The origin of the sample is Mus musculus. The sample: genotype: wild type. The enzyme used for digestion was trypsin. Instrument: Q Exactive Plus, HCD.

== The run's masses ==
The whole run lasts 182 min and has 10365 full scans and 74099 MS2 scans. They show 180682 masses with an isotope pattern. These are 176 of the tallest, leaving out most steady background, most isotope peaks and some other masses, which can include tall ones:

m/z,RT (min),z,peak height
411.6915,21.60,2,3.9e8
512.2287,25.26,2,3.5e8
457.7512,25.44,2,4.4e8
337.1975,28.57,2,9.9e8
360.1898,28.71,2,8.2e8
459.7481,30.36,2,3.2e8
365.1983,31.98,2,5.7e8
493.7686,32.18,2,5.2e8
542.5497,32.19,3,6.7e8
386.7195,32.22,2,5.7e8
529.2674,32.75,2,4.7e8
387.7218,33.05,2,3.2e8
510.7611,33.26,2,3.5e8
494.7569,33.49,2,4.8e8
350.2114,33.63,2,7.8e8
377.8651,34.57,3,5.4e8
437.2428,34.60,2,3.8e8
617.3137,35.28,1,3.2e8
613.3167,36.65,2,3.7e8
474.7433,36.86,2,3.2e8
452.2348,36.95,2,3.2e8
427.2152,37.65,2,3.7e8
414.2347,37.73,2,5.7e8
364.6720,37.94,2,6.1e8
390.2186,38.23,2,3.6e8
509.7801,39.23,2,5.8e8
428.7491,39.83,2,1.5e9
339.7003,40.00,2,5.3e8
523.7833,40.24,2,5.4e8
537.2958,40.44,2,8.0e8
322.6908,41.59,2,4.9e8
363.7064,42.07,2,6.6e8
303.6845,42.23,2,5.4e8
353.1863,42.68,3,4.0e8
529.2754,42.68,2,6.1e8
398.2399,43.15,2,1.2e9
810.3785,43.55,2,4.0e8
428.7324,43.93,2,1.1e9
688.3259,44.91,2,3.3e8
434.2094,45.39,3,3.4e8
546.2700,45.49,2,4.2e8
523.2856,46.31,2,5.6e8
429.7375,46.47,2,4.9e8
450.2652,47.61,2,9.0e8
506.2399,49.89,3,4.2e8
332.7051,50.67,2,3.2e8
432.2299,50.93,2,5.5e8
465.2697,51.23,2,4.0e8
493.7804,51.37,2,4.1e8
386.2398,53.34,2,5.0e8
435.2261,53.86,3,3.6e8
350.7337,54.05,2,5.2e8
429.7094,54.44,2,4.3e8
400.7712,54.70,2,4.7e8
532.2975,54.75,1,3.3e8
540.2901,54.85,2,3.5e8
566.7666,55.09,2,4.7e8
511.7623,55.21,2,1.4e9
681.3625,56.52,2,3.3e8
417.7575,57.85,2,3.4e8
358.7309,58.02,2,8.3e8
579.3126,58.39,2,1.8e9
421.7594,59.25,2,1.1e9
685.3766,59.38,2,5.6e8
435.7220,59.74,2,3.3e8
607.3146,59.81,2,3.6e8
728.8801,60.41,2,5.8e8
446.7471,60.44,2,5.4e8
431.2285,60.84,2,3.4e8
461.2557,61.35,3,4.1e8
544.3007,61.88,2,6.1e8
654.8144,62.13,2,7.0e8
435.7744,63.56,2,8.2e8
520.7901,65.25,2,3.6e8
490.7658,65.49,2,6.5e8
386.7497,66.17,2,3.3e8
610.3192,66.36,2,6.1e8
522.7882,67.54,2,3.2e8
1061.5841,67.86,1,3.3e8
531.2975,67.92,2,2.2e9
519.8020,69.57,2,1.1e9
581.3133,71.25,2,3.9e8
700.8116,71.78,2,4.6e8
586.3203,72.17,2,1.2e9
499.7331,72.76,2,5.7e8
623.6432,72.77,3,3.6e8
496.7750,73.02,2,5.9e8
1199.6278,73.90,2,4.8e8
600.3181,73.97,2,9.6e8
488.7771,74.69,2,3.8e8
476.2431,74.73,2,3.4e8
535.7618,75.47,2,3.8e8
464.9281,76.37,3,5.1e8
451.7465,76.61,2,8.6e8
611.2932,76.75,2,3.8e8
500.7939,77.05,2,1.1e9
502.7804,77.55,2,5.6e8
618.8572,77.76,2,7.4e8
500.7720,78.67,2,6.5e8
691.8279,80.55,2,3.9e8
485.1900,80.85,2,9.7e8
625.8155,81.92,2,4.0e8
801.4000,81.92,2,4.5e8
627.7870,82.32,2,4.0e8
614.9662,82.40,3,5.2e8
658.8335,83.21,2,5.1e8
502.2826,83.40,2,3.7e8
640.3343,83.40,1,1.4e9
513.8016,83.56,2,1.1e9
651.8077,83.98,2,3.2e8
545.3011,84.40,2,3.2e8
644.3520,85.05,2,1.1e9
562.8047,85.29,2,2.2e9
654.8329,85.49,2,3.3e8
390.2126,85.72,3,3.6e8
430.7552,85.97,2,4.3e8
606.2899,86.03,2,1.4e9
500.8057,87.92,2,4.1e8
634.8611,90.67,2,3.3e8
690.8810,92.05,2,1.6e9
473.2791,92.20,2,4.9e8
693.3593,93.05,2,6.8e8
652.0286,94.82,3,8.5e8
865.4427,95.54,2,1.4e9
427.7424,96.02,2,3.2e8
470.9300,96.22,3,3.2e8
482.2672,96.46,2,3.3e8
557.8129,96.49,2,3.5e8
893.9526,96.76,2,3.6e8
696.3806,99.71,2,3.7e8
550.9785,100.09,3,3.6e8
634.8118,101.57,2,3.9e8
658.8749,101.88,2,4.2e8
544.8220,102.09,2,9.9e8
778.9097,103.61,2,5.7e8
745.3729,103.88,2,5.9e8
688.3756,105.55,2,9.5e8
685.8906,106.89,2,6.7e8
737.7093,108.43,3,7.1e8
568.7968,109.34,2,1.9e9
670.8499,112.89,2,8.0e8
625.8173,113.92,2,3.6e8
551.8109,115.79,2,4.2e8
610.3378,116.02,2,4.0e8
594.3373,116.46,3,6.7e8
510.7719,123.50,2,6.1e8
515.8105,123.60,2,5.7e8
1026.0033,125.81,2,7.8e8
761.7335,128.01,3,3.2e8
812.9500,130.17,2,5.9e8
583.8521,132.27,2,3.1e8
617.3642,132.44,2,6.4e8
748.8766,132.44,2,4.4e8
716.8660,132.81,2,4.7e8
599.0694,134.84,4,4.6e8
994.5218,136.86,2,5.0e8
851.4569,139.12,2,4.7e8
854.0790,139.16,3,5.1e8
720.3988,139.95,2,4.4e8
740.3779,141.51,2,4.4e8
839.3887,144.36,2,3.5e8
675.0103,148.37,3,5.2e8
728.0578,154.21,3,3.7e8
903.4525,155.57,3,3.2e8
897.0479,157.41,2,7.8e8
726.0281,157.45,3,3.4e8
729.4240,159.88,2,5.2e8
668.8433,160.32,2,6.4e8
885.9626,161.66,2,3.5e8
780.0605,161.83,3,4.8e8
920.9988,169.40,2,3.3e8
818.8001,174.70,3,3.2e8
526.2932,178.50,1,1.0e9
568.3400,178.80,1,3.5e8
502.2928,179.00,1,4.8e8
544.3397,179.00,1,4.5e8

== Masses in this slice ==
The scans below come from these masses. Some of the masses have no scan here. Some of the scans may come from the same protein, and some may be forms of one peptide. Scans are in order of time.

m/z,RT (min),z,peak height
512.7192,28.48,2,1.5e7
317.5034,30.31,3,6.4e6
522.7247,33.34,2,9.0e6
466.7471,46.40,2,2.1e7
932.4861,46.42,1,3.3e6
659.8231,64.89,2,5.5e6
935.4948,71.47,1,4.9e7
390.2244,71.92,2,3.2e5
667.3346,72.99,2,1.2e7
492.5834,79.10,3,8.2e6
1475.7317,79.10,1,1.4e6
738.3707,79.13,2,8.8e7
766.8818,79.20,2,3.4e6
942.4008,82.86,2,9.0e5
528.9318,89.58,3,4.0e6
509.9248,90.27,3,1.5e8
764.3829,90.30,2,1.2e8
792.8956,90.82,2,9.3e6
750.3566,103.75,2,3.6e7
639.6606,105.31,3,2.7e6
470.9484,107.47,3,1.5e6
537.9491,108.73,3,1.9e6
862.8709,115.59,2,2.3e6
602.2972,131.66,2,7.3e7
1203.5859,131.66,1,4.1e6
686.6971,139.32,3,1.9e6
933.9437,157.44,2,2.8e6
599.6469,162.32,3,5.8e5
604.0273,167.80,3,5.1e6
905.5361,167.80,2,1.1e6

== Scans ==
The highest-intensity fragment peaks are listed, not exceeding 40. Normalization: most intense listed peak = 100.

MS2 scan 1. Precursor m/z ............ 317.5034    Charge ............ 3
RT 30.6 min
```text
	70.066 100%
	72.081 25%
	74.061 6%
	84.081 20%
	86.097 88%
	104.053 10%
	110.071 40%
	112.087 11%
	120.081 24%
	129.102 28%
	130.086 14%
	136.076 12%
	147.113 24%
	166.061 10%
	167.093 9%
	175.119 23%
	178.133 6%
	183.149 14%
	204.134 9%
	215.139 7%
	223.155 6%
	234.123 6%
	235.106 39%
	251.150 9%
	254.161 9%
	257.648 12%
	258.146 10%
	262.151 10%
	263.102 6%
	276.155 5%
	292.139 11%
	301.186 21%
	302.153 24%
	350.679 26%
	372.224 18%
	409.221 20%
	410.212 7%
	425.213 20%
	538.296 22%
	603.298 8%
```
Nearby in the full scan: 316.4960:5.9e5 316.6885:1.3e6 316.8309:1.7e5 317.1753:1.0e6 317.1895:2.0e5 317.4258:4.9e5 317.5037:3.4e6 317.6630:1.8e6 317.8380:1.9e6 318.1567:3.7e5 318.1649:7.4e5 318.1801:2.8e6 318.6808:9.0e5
Peak identities: {"175.119": "y1", "262.151": "y2", "409.221": "y3", "603.298": "y4", "302.153": "y4^2", "350.679": "y5^2", "234.123": "y5^3", "251.150": "b2", "223.155": "a2", "235.106": "int FS", "292.139": "int PH(+57.02)", "70.066": "imm. P", "86.097": "imm. L/I", "110.071": "imm. H", "112.087": "imm. R-NH3", "120.081": "imm. F"}
Peptide call: LHPH(+57.02)FSR
Conf.: 90%
From: Hexokinase-1 (Hk1, P17710) (or a close relative)

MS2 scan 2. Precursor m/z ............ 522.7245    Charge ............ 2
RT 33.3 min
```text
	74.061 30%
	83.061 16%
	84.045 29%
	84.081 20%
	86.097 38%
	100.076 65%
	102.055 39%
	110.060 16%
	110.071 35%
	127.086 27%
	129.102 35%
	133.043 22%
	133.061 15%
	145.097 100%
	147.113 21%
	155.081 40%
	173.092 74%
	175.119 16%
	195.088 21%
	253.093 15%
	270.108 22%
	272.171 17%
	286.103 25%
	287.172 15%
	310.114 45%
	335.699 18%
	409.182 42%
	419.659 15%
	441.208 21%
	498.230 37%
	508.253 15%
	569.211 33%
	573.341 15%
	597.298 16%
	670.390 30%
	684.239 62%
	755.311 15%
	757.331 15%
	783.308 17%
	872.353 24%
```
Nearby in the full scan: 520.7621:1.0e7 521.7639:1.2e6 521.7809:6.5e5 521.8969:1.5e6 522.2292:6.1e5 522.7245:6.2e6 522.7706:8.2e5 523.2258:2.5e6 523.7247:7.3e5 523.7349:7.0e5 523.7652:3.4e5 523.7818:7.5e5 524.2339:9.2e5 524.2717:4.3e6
Peak identities: {"441.208": "y4", "498.230": "y5", "597.298": "y6", "757.331": "y7", "872.353": "y8", "173.092": "b2", "155.081": "b2-H2O", "270.108": "b3-H2O", "419.659": "b8-H2O^2", "145.097": "a2", "310.114": "int GHD", "409.182": "int VGHD", "74.061": "imm. T", "110.071": "imm. H", "133.043": "imm. C(cam)"}
Peptide call: ATDC(+57.02)VGHDVA
Conf.: 99%
From: Hexokinase-1 (Hk1, P17710)

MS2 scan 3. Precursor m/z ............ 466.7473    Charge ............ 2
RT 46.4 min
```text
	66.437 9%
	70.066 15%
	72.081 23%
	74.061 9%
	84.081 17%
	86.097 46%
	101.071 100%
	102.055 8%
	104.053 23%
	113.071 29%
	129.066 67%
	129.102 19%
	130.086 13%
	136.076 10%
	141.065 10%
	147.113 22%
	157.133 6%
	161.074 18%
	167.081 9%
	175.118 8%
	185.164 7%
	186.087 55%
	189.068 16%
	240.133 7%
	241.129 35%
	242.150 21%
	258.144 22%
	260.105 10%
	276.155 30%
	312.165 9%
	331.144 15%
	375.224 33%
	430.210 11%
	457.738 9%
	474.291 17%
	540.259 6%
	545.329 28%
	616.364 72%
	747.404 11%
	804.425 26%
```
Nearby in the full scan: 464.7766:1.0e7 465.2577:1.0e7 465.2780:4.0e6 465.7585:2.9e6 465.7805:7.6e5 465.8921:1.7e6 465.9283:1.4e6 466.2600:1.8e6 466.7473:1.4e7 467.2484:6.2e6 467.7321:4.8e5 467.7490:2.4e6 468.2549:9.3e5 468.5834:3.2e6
Peak identities: {"147.113": "y1", "276.155": "y2", "375.224": "y3", "474.291": "y4", "545.329": "y5", "616.364": "y6", "747.404": "y7", "804.425": "y8", "129.066": "b2", "186.087": "b3", "129.102": "y1-H2O", "130.086": "y1-NH3", "258.144": "y2-H2O", "540.259": "b7-H2O", "101.071": "a2", "457.738": "parent-H2O^2", "161.074": "int GM-CO", "189.068": "int GM", "242.150": "int AAV", "260.105": "int AGM", "331.144": "int AGMA", "72.081": "imm. V", "84.081": "imm. K-NH3", "102.055": "imm. E", "104.053": "imm. M"}
Peptide call: GAGMAAVVEK
Conf.: 99%
From: Hexokinase-1 (Hk1, P17710)

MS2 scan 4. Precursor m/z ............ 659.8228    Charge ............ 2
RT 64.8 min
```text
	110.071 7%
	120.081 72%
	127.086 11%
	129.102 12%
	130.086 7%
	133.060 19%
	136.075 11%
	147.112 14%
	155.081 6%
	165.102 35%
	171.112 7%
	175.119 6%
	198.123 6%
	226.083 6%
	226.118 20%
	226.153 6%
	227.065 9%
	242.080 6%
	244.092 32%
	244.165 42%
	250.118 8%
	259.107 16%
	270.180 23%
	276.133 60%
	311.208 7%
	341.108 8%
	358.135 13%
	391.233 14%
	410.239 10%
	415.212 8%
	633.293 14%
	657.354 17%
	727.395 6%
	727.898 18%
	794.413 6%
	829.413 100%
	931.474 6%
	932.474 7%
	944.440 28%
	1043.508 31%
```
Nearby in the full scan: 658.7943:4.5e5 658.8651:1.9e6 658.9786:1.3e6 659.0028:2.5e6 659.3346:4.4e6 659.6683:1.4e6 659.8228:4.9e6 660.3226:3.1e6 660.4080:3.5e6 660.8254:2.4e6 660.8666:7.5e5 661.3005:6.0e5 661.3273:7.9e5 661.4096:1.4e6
Peak identities: {"175.119": "y1", "633.293": "y6", "829.413": "y8", "415.212": "y8^2", "944.440": "y9", "1043.508": "y10", "276.133": "b2", "259.107": "b2-NH3", "120.081": "imm. F"}
Peptide call: FQVDPVSENAGR
Conf.: 90%
From: Solute carrier family 12 member 2 (Slc12a2, P55012)
Probably co-isolated: DQNYPGAIAIHHPNVAEK [z=3] - y1 147.112, b2 244.092, b3 358.135, y6 657.354, y7 794.413, y8 931.474

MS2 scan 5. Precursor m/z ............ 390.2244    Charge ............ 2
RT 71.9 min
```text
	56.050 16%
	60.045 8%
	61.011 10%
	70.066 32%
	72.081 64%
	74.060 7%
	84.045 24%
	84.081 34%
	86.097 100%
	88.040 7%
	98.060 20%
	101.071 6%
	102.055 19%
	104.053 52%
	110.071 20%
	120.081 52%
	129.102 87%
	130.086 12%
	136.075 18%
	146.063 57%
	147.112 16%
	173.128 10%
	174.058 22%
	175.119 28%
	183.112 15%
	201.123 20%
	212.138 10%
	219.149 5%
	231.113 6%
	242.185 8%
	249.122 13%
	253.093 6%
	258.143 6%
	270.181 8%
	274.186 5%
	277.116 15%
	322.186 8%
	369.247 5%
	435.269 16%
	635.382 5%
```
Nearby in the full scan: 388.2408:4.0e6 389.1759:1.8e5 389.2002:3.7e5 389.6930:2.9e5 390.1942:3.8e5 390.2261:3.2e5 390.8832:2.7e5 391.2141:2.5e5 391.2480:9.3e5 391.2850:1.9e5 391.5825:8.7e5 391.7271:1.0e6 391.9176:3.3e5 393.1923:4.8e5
Peak identities: {"175.119": "y1", "322.186": "y2", "435.269": "y3", "635.382": "y5", "60.045": "imm. S", "86.097": "imm. L/I", "120.081": "imm. F"}
Peptide call: GSSLLFR
Conf.: 60%

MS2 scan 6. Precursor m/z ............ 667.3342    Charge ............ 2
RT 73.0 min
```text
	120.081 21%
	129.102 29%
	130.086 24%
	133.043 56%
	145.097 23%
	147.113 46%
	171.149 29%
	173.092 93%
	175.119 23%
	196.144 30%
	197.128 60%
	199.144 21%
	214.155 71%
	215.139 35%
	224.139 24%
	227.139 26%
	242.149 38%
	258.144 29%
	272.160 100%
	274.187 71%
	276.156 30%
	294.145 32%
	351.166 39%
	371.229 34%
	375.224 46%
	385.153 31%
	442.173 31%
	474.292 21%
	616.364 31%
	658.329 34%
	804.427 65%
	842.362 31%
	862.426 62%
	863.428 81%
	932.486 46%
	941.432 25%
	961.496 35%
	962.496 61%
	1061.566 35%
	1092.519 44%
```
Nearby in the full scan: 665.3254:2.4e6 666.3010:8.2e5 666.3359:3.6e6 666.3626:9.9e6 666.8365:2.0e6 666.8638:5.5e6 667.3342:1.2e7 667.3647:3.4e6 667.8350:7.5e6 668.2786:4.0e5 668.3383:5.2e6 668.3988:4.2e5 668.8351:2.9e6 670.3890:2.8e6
Against scan 3, the neutral mass is about 401.17 Da heavier. Shared peaks include that scan's y1, y2, y3, y4, y6 and y8.
Peak identities: {"147.113": "y1", "276.156": "y2", "375.224": "y3", "474.292": "y4", "616.364": "y6", "804.427": "y8", "932.486": "y10", "1092.519": "y11", "242.149": "b2", "129.102": "y1-H2O", "130.086": "y1-NH3", "258.144": "y2-H2O", "224.139": "b2-H2O", "385.153": "b3-NH3", "442.173": "b4-NH3", "842.362": "b9-H2O", "941.432": "b10-H2O", "214.155": "a2", "658.329": "parent-H2O^2", "171.149": "int VV-CO", "199.144": "int VV", "133.043": "imm. C(cam)"}
Peptide call: QLC(+57.02)GAGMAAVVEK
Conf.: 99%
From: Hexokinase-1 (Hk1, P17710)

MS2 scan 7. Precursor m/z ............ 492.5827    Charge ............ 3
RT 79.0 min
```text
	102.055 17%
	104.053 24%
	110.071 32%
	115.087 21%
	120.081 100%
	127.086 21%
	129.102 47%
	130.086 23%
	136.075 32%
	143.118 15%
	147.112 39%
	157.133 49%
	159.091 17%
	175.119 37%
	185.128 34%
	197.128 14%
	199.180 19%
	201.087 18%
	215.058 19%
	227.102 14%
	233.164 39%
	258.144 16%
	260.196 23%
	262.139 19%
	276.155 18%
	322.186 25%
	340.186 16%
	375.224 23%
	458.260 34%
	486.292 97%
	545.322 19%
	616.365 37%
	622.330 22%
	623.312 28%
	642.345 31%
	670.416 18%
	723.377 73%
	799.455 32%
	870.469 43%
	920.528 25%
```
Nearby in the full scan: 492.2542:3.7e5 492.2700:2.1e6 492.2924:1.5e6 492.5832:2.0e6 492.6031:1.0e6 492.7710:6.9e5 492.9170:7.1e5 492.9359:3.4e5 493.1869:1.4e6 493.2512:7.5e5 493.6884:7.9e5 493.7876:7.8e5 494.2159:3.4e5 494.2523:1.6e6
Relative to scan 6, this peptide measures about 142.07 Da heavier. Recurring here: scan 6's y1, y2, y3 and y6.
Peak identities: {"147.112": "y1", "276.155": "y2", "375.224": "y3", "616.365": "y6", "129.102": "y1-H2O", "130.086": "y1-NH3", "258.144": "y2-H2O", "115.087": "a2", "102.055": "imm. E", "104.053": "imm. M"}
Peptide call: AAQLC(+57.02)GAGMAAVVEK
Conf.: 90%
From: Hexokinase-1 (Hk1, P17710)

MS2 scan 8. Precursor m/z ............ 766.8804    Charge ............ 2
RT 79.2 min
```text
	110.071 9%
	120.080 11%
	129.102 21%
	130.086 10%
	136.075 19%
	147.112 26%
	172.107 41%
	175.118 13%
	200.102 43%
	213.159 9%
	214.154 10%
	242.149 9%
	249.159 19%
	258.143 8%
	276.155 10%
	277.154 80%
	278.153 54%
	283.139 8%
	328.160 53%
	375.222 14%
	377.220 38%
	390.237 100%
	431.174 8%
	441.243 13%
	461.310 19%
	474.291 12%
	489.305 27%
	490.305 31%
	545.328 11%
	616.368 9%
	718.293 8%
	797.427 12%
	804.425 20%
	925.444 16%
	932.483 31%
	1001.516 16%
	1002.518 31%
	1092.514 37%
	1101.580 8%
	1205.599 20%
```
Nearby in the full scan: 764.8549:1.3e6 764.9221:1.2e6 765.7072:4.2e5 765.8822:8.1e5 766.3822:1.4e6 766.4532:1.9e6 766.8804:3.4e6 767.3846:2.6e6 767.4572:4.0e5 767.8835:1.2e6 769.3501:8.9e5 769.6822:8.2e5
Relative to scan 7, this peptide measures about 57.02 Da heavier. Recurring here: scan 7's y1, y2, y3 and y6.
Peak identities: {"147.112": "y1", "276.155": "y2", "375.222": "y3", "474.291": "y4", "545.328": "y5", "616.368": "y6", "804.425": "y8", "932.483": "y10", "1092.514": "y11", "1205.599": "y12", "200.102": "b2", "328.160": "b3", "441.243": "b4", "129.102": "y1-H2O", "130.086": "y1-NH3", "258.143": "y2-H2O", "172.107": "a2", "242.149": "int AAV"}
Peptide call: (+57.02)-AAQLC(+57.02)GAGMAAVVEK
Conf.: 70%
From: Hexokinase-1 (Hk1, P17710), if the peptide is right

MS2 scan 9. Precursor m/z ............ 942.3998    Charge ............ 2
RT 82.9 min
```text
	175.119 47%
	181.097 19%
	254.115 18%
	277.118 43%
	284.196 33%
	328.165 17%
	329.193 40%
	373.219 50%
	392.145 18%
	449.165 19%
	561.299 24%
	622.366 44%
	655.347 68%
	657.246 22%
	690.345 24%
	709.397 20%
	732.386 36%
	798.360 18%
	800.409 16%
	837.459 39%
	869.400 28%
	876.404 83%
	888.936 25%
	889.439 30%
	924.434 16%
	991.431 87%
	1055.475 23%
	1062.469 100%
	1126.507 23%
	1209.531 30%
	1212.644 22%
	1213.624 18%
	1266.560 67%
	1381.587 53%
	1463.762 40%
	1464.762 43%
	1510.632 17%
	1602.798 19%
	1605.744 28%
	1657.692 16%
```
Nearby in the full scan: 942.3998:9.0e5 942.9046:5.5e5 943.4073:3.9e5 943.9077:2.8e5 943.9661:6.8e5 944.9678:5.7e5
Peak identities: {"175.119": "y1", "373.219": "y3", "561.299": "y5", "690.345": "y6", "876.404": "y8", "991.431": "y9", "1062.469": "y10", "1209.531": "y11", "1266.560": "y12", "1381.587": "y13", "1510.632": "y14", "1657.692": "y15", "657.246": "b6-H2O", "277.118": "int FE", "392.145": "int FED", "449.165": "int FEDG"}
Peptide call: EPFEDGFAN(+0.98)GEESTPTR
Conf.: 99%
From: Solute carrier family 12 member 2 (Slc12a2, P55012)

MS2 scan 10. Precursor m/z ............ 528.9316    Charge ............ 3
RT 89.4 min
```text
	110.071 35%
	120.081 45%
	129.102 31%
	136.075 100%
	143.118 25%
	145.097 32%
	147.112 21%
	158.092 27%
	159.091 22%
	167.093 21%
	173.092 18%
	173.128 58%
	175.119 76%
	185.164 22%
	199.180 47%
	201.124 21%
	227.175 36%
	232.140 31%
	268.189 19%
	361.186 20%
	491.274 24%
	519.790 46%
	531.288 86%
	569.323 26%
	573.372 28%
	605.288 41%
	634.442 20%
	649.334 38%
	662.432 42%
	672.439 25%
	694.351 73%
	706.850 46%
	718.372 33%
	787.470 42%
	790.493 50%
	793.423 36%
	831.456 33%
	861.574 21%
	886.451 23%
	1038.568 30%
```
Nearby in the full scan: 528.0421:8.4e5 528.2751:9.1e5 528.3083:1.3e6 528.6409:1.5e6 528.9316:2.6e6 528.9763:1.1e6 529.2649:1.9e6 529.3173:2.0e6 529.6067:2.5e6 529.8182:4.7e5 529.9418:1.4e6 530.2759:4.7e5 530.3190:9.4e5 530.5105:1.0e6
Peak identities: {"175.119": "y1", "573.372": "y5", "672.439": "y6", "787.470": "y7", "491.274": "y8^2", "1038.568": "y9", "519.790": "y9^2", "569.323": "y10^2", "649.334": "y11^2", "706.850": "y12^2", "173.092": "b2", "158.092": "y1-NH3", "145.097": "a2", "110.071": "imm. H"}
Peptide call: ATDC(+57.02)VGH(+57.02)DVATLLR
Conf.: 90%
From: Hexokinase-1 (Hk1, P17710)

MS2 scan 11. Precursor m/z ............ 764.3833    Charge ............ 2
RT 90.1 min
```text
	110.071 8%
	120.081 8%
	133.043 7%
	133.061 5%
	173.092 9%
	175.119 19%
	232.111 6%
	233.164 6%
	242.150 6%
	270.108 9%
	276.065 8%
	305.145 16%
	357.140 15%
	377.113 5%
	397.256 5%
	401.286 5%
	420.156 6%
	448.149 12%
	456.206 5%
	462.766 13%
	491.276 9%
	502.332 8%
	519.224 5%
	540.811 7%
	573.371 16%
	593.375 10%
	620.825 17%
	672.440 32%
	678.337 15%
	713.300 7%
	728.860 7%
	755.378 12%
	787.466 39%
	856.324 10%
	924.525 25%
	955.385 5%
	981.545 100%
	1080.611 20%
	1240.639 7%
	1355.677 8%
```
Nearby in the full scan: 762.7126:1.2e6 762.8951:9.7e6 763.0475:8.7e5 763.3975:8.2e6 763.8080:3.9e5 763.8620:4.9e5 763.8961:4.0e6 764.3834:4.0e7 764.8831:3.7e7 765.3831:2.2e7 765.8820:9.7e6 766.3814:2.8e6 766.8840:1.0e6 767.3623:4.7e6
Compared with scan 10, the neutral mass is about 57.02 Da lighter. Recurring here: that scan's b2, y1, y5, y6 and y7. Shifted by that mass, divided by the ion's charge: that scan's y8^2 to 462.766, y9 to 981.545, y9^2 to 491.276, y10^2 to 540.811, y11^2 to 620.825.
Peak identities: {"175.119": "y1", "401.286": "y3", "502.332": "y4", "573.371": "y5", "672.440": "y6", "787.466": "y7", "924.525": "y8", "462.766": "y8^2", "981.545": "y9", "491.276": "y9^2", "1080.611": "y10", "540.811": "y10^2", "1240.639": "y11", "620.825": "y11^2", "1355.677": "y12", "678.337": "y12^2", "728.860": "y13^2", "173.092": "b2", "448.149": "b4", "856.324": "b8", "955.385": "b9", "270.108": "b3-H2O", "420.156": "a4", "755.378": "parent-H2O^2", "276.065": "int DC(+57.02)", "377.113": "int TDC(+57.02)", "110.071": "imm. H", "133.043": "imm. C(cam)"}
Peptide call: ATDC(+57.02)VGHDVATLLR
Conf.: 99%
From: Hexokinase-1 (Hk1, P17710)

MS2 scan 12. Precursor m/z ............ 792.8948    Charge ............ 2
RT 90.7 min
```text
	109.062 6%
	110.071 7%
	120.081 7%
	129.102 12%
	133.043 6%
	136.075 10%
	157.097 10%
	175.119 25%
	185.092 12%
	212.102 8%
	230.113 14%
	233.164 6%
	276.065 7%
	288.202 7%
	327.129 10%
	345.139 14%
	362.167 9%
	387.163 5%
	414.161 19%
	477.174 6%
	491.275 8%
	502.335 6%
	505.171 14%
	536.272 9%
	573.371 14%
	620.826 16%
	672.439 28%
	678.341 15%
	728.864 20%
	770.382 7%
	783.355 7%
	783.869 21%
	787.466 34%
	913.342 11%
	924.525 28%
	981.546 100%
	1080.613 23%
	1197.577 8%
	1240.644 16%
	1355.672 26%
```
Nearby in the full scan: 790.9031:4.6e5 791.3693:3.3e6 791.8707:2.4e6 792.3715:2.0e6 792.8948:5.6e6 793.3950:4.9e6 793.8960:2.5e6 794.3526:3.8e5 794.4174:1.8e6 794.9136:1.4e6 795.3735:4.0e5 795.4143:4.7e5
Same neutral mass as scan 10, in a different charge state. A modification may sit on another residue here, which would move the fragments between the two sites. Shared peaks include scan 10's y1, y5, y6 and y7.
Peak identities: {"175.119": "y1", "288.202": "y2", "502.335": "y4", "573.371": "y5", "672.439": "y6", "787.466": "y7", "924.525": "y8", "981.546": "y9", "491.275": "y9^2", "1080.613": "y10", "1240.644": "y11", "620.826": "y11^2", "1355.672": "y12", "678.341": "y12^2", "728.864": "y13^2", "230.113": "b2", "345.139": "b3", "505.171": "b4", "913.342": "b8", "212.102": "b2-H2O", "327.129": "b3-H2O", "477.174": "a4", "129.102": "int VG-CO", "157.097": "int VG", "276.065": "int DC(+57.02)", "110.071": "imm. H", "133.043": "imm. C(cam)"}
Peptide call: (+57.02)-ATDC(+57.02)VGHDVATLLR
Conf.: 85%
From: Hexokinase-1 (Hk1, P17710)

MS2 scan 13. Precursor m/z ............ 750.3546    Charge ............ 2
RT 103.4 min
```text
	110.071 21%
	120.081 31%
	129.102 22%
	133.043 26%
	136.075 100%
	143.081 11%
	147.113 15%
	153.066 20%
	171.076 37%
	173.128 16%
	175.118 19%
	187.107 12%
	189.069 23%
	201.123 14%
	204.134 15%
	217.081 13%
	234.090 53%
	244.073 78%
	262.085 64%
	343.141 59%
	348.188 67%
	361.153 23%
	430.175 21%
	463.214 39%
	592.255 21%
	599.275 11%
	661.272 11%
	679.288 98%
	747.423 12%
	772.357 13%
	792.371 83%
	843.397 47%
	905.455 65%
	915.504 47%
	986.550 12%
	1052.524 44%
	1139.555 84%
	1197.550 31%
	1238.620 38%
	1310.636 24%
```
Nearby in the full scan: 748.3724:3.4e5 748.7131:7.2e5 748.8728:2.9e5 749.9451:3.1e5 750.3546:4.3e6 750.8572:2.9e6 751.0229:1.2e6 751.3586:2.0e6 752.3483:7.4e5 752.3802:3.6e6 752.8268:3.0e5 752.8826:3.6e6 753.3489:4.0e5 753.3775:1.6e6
Peak identities: {"147.113": "y1", "204.134": "y2", "348.188": "y4", "463.214": "y5", "592.255": "y6", "679.288": "y7", "792.371": "y8", "905.455": "y9", "1052.524": "y10", "1139.555": "y11", "1238.620": "y12", "262.085": "b2", "361.153": "b3", "129.102": "y1-H2O", "187.107": "y2-NH3", "661.272": "y7-H2O", "244.073": "b2-H2O", "343.141": "b3-H2O", "430.175": "b4-H2O", "133.043": "a1", "234.090": "a2", "173.128": "int TV-CO", "201.123": "int TV", "217.081": "int SE", "120.081": "imm. F"}
Peptide call: C(+57.02)TVSFLLSEDGSGK
Conf.: 99%
From: Hexokinase-1 (Hk1, P17710)

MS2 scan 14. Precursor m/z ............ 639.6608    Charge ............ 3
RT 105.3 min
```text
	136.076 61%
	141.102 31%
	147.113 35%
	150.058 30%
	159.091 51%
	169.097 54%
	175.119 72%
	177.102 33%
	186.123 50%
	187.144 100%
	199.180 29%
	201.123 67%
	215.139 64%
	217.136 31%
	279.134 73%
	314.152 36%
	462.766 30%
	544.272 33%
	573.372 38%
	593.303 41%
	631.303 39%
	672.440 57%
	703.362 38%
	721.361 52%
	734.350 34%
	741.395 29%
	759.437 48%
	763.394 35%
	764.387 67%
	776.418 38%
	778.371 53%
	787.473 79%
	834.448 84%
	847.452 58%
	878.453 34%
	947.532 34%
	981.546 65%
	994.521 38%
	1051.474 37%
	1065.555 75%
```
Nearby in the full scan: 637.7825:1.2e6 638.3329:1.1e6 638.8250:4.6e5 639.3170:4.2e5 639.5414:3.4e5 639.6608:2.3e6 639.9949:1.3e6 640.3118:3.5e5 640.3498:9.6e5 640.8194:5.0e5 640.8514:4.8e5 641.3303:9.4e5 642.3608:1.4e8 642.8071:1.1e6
Peak identities: {"175.119": "y1", "573.372": "y5", "672.440": "y6", "787.473": "y7", "462.766": "y8^2", "981.546": "y9", "764.387": "y14^2"}
Peptide call: (+57.02)-GFKATDC(+57.02)VGHDVATLLR
Conf.: 25%
Also possible: GFK(+57.02)ATDC(+57.02)VGHDVATLLR (15%)
The doubt is over which residue is modified.
From: Hexokinase-1 (Hk1, P17710), if the peptide is right

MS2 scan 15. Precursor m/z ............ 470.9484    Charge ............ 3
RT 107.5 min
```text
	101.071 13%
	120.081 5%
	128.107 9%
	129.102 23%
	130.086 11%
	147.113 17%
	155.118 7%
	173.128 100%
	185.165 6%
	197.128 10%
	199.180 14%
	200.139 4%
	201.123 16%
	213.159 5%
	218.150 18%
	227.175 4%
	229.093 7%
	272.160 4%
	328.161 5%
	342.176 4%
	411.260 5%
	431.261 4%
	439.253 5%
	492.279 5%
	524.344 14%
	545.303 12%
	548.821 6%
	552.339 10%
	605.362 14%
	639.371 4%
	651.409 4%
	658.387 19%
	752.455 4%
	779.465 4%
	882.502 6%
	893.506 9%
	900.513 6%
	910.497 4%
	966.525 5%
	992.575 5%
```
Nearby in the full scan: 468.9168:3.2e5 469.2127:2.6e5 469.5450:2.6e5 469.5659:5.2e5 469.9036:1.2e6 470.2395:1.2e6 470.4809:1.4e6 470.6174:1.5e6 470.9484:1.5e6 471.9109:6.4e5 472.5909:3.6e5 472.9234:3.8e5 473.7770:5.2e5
Peak identities: {"147.113": "y1", "605.362": "y11^2", "201.123": "b2", "411.260": "b4", "129.102": "y1-H2O", "130.086": "y1-NH3", "173.128": "a2", "185.165": "int VI-CO", "213.159": "int VI", "120.081": "imm. F"}
Peptide call: ISLPPTGHTFVIK at M+1
Conf.: 50%
Also possible: LLIGLSVGDKNPGK (10%)
The fragments do not clearly separate these candidates.
From: BEN domain-containing protein 7 (Bend7, Q8BSV3), if the peptide is right

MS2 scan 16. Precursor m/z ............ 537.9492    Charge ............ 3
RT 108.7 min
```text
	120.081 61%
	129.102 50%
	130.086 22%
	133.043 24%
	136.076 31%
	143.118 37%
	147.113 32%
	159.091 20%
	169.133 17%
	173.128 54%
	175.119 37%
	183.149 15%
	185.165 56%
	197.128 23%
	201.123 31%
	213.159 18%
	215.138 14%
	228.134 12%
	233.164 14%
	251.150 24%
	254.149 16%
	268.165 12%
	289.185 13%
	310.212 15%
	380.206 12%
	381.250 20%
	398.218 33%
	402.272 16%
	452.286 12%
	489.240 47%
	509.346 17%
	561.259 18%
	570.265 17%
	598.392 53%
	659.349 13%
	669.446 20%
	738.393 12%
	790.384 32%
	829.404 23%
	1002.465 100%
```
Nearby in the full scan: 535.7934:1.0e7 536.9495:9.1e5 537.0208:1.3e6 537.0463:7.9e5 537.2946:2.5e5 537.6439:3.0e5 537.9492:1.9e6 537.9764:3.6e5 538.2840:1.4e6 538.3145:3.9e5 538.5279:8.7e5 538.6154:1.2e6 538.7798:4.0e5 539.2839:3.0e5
Peak identities: {"175.119": "y1", "489.240": "y5", "659.349": "y7", "790.384": "y8", "1002.465": "y10", "570.265": "y11^2", "213.159": "b2", "561.259": "y11-H2O^2", "185.165": "a2", "228.134": "int GIG", "398.218": "int FLH", "120.081": "imm. F"}
Peptide call: VLFLHPDMGIGGAER
Conf.: 99%
From: Alpha-1,3/1,6-mannosyltransferase ALG2 (Alg2, Q9DBE8)

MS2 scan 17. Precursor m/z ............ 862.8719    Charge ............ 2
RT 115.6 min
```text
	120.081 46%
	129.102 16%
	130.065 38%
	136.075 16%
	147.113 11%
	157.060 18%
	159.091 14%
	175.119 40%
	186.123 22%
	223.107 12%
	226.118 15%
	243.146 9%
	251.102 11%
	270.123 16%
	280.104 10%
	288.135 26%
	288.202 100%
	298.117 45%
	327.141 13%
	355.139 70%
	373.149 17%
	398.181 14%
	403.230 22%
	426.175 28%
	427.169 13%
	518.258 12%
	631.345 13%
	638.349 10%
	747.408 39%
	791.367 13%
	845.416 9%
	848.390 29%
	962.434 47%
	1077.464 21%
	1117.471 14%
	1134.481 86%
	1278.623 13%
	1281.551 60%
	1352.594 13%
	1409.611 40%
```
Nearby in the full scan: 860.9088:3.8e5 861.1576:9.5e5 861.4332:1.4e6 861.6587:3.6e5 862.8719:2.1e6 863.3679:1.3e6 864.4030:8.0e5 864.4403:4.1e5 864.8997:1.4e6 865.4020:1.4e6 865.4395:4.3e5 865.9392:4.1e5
Peak identities: {"175.119": "y1", "288.202": "y2", "403.230": "y3", "518.258": "y4", "631.345": "y5", "791.367": "y6", "848.390": "y7", "962.434": "y8", "1077.464": "y9", "1134.481": "y10", "1281.551": "y11", "1352.594": "y12", "1409.611": "y13", "373.149": "b3", "298.117": "b2-H2O", "355.139": "b3-H2O", "426.175": "b4-H2O", "288.135": "a2", "120.081": "imm. F", "159.091": "imm. W"}
Peptide call: EWGAFGDNGC(+57.02)LDDIR
Conf.: 90%
Also possible: EWGAFGDNGC(+57.02)LDDLR (10%)
I/L variants: identical fragment masses.
From: Hexokinase-1 (Hk1, P17710) (or a close relative)

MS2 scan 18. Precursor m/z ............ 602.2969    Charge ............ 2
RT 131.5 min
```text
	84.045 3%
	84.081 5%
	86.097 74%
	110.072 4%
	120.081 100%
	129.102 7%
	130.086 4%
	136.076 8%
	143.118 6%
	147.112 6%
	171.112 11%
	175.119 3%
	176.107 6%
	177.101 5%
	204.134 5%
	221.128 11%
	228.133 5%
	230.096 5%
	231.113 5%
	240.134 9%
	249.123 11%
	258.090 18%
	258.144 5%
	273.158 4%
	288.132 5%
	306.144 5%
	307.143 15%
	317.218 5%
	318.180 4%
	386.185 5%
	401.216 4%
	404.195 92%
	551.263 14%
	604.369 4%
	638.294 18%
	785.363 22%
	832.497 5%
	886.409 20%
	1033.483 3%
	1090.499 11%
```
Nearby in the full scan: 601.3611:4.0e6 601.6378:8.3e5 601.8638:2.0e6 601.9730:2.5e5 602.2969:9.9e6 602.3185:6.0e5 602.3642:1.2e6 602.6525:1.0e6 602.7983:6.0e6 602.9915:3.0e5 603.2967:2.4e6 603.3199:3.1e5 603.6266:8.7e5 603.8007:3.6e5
Peak identities: {"147.112": "y1", "307.143": "y2", "404.195": "y3", "551.263": "y4", "638.294": "y5", "785.363": "y6", "886.409": "y7", "1033.483": "y8", "1090.499": "y9", "171.112": "b2", "318.180": "b3", "129.102": "y1-H2O", "130.086": "y1-NH3", "386.185": "y3-H2O", "401.216": "b4-H2O", "143.118": "a2", "221.128": "int FT-CO", "230.096": "int PC(+57.02)-CO", "231.113": "int FT-H2O", "249.123": "int FT", "258.090": "int PC(+57.02)", "288.132": "int GFT-H2O", "306.144": "int GFT", "84.081": "imm. K-NH3", "86.097": "imm. L/I", "120.081": "imm. F"}
Peptide call: LGFTFSFPC(+57.02)K
Conf.: 99%
From: Hexokinase-1 (Hk1, P17710) (or a close relative)

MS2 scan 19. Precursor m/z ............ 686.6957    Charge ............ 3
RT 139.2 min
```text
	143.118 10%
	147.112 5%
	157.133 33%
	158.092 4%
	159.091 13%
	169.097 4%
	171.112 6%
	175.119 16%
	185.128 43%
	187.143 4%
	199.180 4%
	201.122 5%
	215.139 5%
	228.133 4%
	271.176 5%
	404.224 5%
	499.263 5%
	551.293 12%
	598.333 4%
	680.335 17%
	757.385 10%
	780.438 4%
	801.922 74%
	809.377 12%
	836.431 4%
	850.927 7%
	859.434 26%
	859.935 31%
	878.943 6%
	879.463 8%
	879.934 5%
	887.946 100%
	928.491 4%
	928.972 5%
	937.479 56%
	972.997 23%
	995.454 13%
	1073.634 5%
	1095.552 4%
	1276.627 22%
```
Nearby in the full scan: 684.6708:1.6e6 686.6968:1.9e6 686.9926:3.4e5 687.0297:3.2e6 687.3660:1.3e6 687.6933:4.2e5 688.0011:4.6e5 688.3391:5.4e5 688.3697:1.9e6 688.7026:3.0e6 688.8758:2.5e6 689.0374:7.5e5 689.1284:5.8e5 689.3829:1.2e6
Peak identities: {"175.119": "y1", "404.224": "y3", "551.293": "y4", "680.335": "y5", "809.377": "y6", "995.454": "y7", "1276.627": "y10", "801.922": "y13^2", "859.434": "y14^2", "887.946": "y15^2", "937.479": "y16^2", "972.997": "y17^2", "185.128": "b2", "158.092": "y1-NH3", "850.927": "y14-NH3^2", "878.943": "y15-H2O^2", "928.972": "y16-NH3^2", "157.133": "a2", "143.118": "int AV-CO", "169.097": "int PA", "171.112": "int AV", "228.133": "int AVG", "159.091": "imm. W", "859.935": "y14^2 iso1"}
Peptide call: LAVGN(+0.98)GLRPAIWEEFTQR
Conf.: 99%
From: Long-chain fatty acid transport protein 1 (Slc27a1, Q60714)

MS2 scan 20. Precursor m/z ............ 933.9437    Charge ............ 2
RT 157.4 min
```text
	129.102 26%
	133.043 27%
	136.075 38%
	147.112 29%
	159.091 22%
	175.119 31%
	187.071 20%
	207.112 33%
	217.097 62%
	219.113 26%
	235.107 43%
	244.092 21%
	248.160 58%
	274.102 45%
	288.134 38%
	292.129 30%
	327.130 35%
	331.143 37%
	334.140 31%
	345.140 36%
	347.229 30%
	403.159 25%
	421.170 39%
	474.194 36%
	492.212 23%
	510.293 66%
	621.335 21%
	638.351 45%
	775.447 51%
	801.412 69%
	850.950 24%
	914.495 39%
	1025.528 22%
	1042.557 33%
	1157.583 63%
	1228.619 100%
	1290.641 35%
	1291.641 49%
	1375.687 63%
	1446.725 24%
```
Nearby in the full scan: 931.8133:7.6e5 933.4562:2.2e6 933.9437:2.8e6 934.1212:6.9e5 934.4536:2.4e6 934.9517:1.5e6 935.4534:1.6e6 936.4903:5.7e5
Peak identities: {"147.112": "y1", "248.160": "y2", "347.229": "y3", "510.293": "y4", "638.351": "y5", "801.412": "y6", "914.495": "y7", "1042.557": "y8", "1157.583": "y9", "1228.619": "y10", "1375.687": "y11", "1446.725": "y12", "235.107": "b2", "421.170": "b4", "492.212": "b5", "129.102": "y1-H2O", "1025.528": "y8-NH3", "217.097": "b2-H2O", "288.134": "b3-H2O", "403.159": "b4-H2O", "474.194": "b5-H2O", "207.112": "a2", "187.071": "int AD", "219.113": "int AF", "244.092": "int DQ", "274.102": "int SAD", "292.129": "int YQ", "334.140": "int DAF", "345.140": "int SADA", "136.075": "imm. Y"}
Peptide call: FSADAFADQLYQYVTK
Conf.: 90%
From: Alpha-1,3/1,6-mannosyltransferase ALG2 (Alg2, Q9DBE8)

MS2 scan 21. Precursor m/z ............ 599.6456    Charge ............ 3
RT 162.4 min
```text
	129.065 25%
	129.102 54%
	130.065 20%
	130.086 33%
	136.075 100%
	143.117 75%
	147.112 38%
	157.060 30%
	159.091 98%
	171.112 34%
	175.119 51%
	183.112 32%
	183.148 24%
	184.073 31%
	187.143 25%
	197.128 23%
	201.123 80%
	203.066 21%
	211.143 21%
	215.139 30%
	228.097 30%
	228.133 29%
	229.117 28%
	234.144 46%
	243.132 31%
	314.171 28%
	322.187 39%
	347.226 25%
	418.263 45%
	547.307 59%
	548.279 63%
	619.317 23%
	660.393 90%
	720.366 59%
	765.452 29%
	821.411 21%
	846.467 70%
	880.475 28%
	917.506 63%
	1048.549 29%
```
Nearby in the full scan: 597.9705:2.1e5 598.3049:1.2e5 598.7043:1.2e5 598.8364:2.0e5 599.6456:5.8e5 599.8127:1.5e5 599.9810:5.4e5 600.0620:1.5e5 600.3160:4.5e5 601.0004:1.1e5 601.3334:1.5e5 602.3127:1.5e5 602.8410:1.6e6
Peak identities: {"147.112": "y1", "234.144": "y2", "347.226": "y3", "418.263": "y4", "547.307": "y5", "660.393": "y6", "846.467": "y7", "917.506": "y8", "1048.549": "y9", "129.065": "b2", "228.133": "b3", "129.102": "y1-H2O", "130.086": "y1-NH3", "201.123": "y4-NH3^2", "322.187": "y6-NH3^2", "143.117": "int AV-CO", "171.112": "int AV", "215.139": "int LE-CO", "243.132": "int LE", "314.171": "int LEA", "136.075": "imm. Y", "159.091": "imm. W"}
Peptide call: GAVSSALYMAWLEALSK
Conf.: 99%
From: Solute carrier family 12 member 2 (Slc12a2, P55012)

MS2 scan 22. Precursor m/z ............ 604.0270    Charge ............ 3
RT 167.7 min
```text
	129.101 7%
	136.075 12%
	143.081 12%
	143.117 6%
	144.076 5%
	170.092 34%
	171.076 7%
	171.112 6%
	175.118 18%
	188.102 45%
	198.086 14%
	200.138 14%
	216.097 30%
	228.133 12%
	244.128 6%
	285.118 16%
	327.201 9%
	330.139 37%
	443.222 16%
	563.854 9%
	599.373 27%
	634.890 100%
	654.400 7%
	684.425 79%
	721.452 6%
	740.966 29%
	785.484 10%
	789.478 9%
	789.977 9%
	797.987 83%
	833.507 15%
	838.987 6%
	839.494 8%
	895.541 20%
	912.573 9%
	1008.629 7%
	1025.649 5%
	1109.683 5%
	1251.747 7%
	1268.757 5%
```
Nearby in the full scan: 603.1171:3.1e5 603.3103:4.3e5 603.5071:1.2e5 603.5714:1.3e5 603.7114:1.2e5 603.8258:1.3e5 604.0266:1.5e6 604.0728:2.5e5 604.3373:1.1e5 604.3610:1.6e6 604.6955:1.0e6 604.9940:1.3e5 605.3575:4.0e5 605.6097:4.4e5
Peak identities: {"175.118": "y1", "912.573": "y8", "1025.649": "y9", "563.854": "y10^2", "599.373": "y11^2", "634.890": "y12^2", "684.425": "y13^2", "740.966": "y14^2", "797.987": "y15^2", "833.507": "y16^2", "216.097": "b2", "330.139": "b3", "443.222": "b4", "654.400": "y5-NH3", "895.541": "y8-NH3", "1008.629": "y9-NH3", "1109.683": "y10-NH3", "1251.747": "y12-NH3", "789.478": "y15-NH3^2", "198.086": "b2-H2O", "188.102": "a2", "143.081": "int AA", "143.117": "int VA-CO", "171.112": "int VA", "200.138": "int NL-CO", "228.133": "int NL", "244.128": "int AAT", "327.201": "int NLV", "789.977": "y15-NH3^2 iso1"}
Peptide call: (+57.02)-SANLVAATLGAILNRLR
Conf.: 90%
From: Hexokinase-1 (Hk1, P17710)

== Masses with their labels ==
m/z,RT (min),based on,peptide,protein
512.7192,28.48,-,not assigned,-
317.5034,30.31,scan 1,LHPH(+57.02)FSR,Hk1 (or a close relative)
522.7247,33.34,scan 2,ATDC(+57.02)VGHDVA,Hk1
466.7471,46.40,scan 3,GAGMAAVVEK,Hk1
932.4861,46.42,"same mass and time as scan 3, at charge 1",GAGMAAVVEK,Hk1
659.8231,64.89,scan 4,FQVDPVSENAGR,Slc12a2
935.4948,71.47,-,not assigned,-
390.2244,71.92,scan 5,GSSLLFR (uncertain),-
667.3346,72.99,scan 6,QLC(+57.02)GAGMAAVVEK,Hk1
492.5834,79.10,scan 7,AAQLC(+57.02)GAGMAAVVEK,Hk1
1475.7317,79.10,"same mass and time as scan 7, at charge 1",AAQLC(+57.02)GAGMAAVVEK,Hk1
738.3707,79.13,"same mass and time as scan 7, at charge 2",AAQLC(+57.02)GAGMAAVVEK,Hk1
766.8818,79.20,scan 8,(+57.02)-AAQLC(+57.02)GAGMAAVVEK (uncertain),"Hk1, if the peptide is right"
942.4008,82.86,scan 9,EPFEDGFAN(+0.98)GEESTPTR,Slc12a2
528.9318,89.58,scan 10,ATDC(+57.02)VGH(+57.02)DVATLLR,Hk1
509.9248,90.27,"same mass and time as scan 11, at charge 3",ATDC(+57.02)VGHDVATLLR,Hk1
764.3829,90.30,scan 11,ATDC(+57.02)VGHDVATLLR,Hk1
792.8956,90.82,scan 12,(+57.02)-ATDC(+57.02)VGHDVATLLR,Hk1
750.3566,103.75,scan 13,C(+57.02)TVSFLLSEDGSGK,Hk1
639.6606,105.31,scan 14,(+57.02)-GFKATDC(+57.02)VGHDVATLLR (only a guess),"Hk1, if the peptide is right"
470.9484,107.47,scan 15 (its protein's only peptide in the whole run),ISLPPTGHTFVIK at M+1 (uncertain),"Bend7, if the peptide is right (rests on one peptide)"
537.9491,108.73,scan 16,VLFLHPDMGIGGAER,Alg2
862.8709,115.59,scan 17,EWGAFGDNGC(+57.02)LDDIR,Hk1 (or a close relative)
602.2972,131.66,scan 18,LGFTFSFPC(+57.02)K,Hk1 (or a close relative)
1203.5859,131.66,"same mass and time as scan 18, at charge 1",LGFTFSFPC(+57.02)K,Hk1 (or a close relative)
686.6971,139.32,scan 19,LAVGN(+0.98)GLRPAIWEEFTQR,Slc27a1
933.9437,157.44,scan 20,FSADAFADQLYQYVTK,Alg2
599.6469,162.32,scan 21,GAVSSALYMAWLEALSK,Slc12a2
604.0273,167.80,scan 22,(+57.02)-SANLVAATLGAILNRLR,Hk1
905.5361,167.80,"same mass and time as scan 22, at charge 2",(+57.02)-SANLVAATLGAILNRLR,Hk1

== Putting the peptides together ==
- Scans 1, 2, 3, 6, 7, 10, 11, 12, 13, 17, 18 and 22: 10 peptides of Hexokinase-1 (Hk1, P17710). These scans cover residues 438-454, 654-663, 681-694, 764-778, 886-900, 923-929 and 942-955 of its 974 residues. 3 of the peptides could also come from a close relative. Scans 8 and 14 may belong here too.
- Scans 4, 9 and 21: 3 peptides of Solute carrier family 12 member 2 (Slc12a2, P55012). These scans cover residues 78-89, 246-262 and 1169-1185 of its 1205 residues.
- Scans 16 and 20: 2 peptides of Alpha-1,3/1,6-mannosyltransferase ALG2 (Alg2, Q9DBE8). These scans cover residues 17-31 and 398-413 of its 415 residues.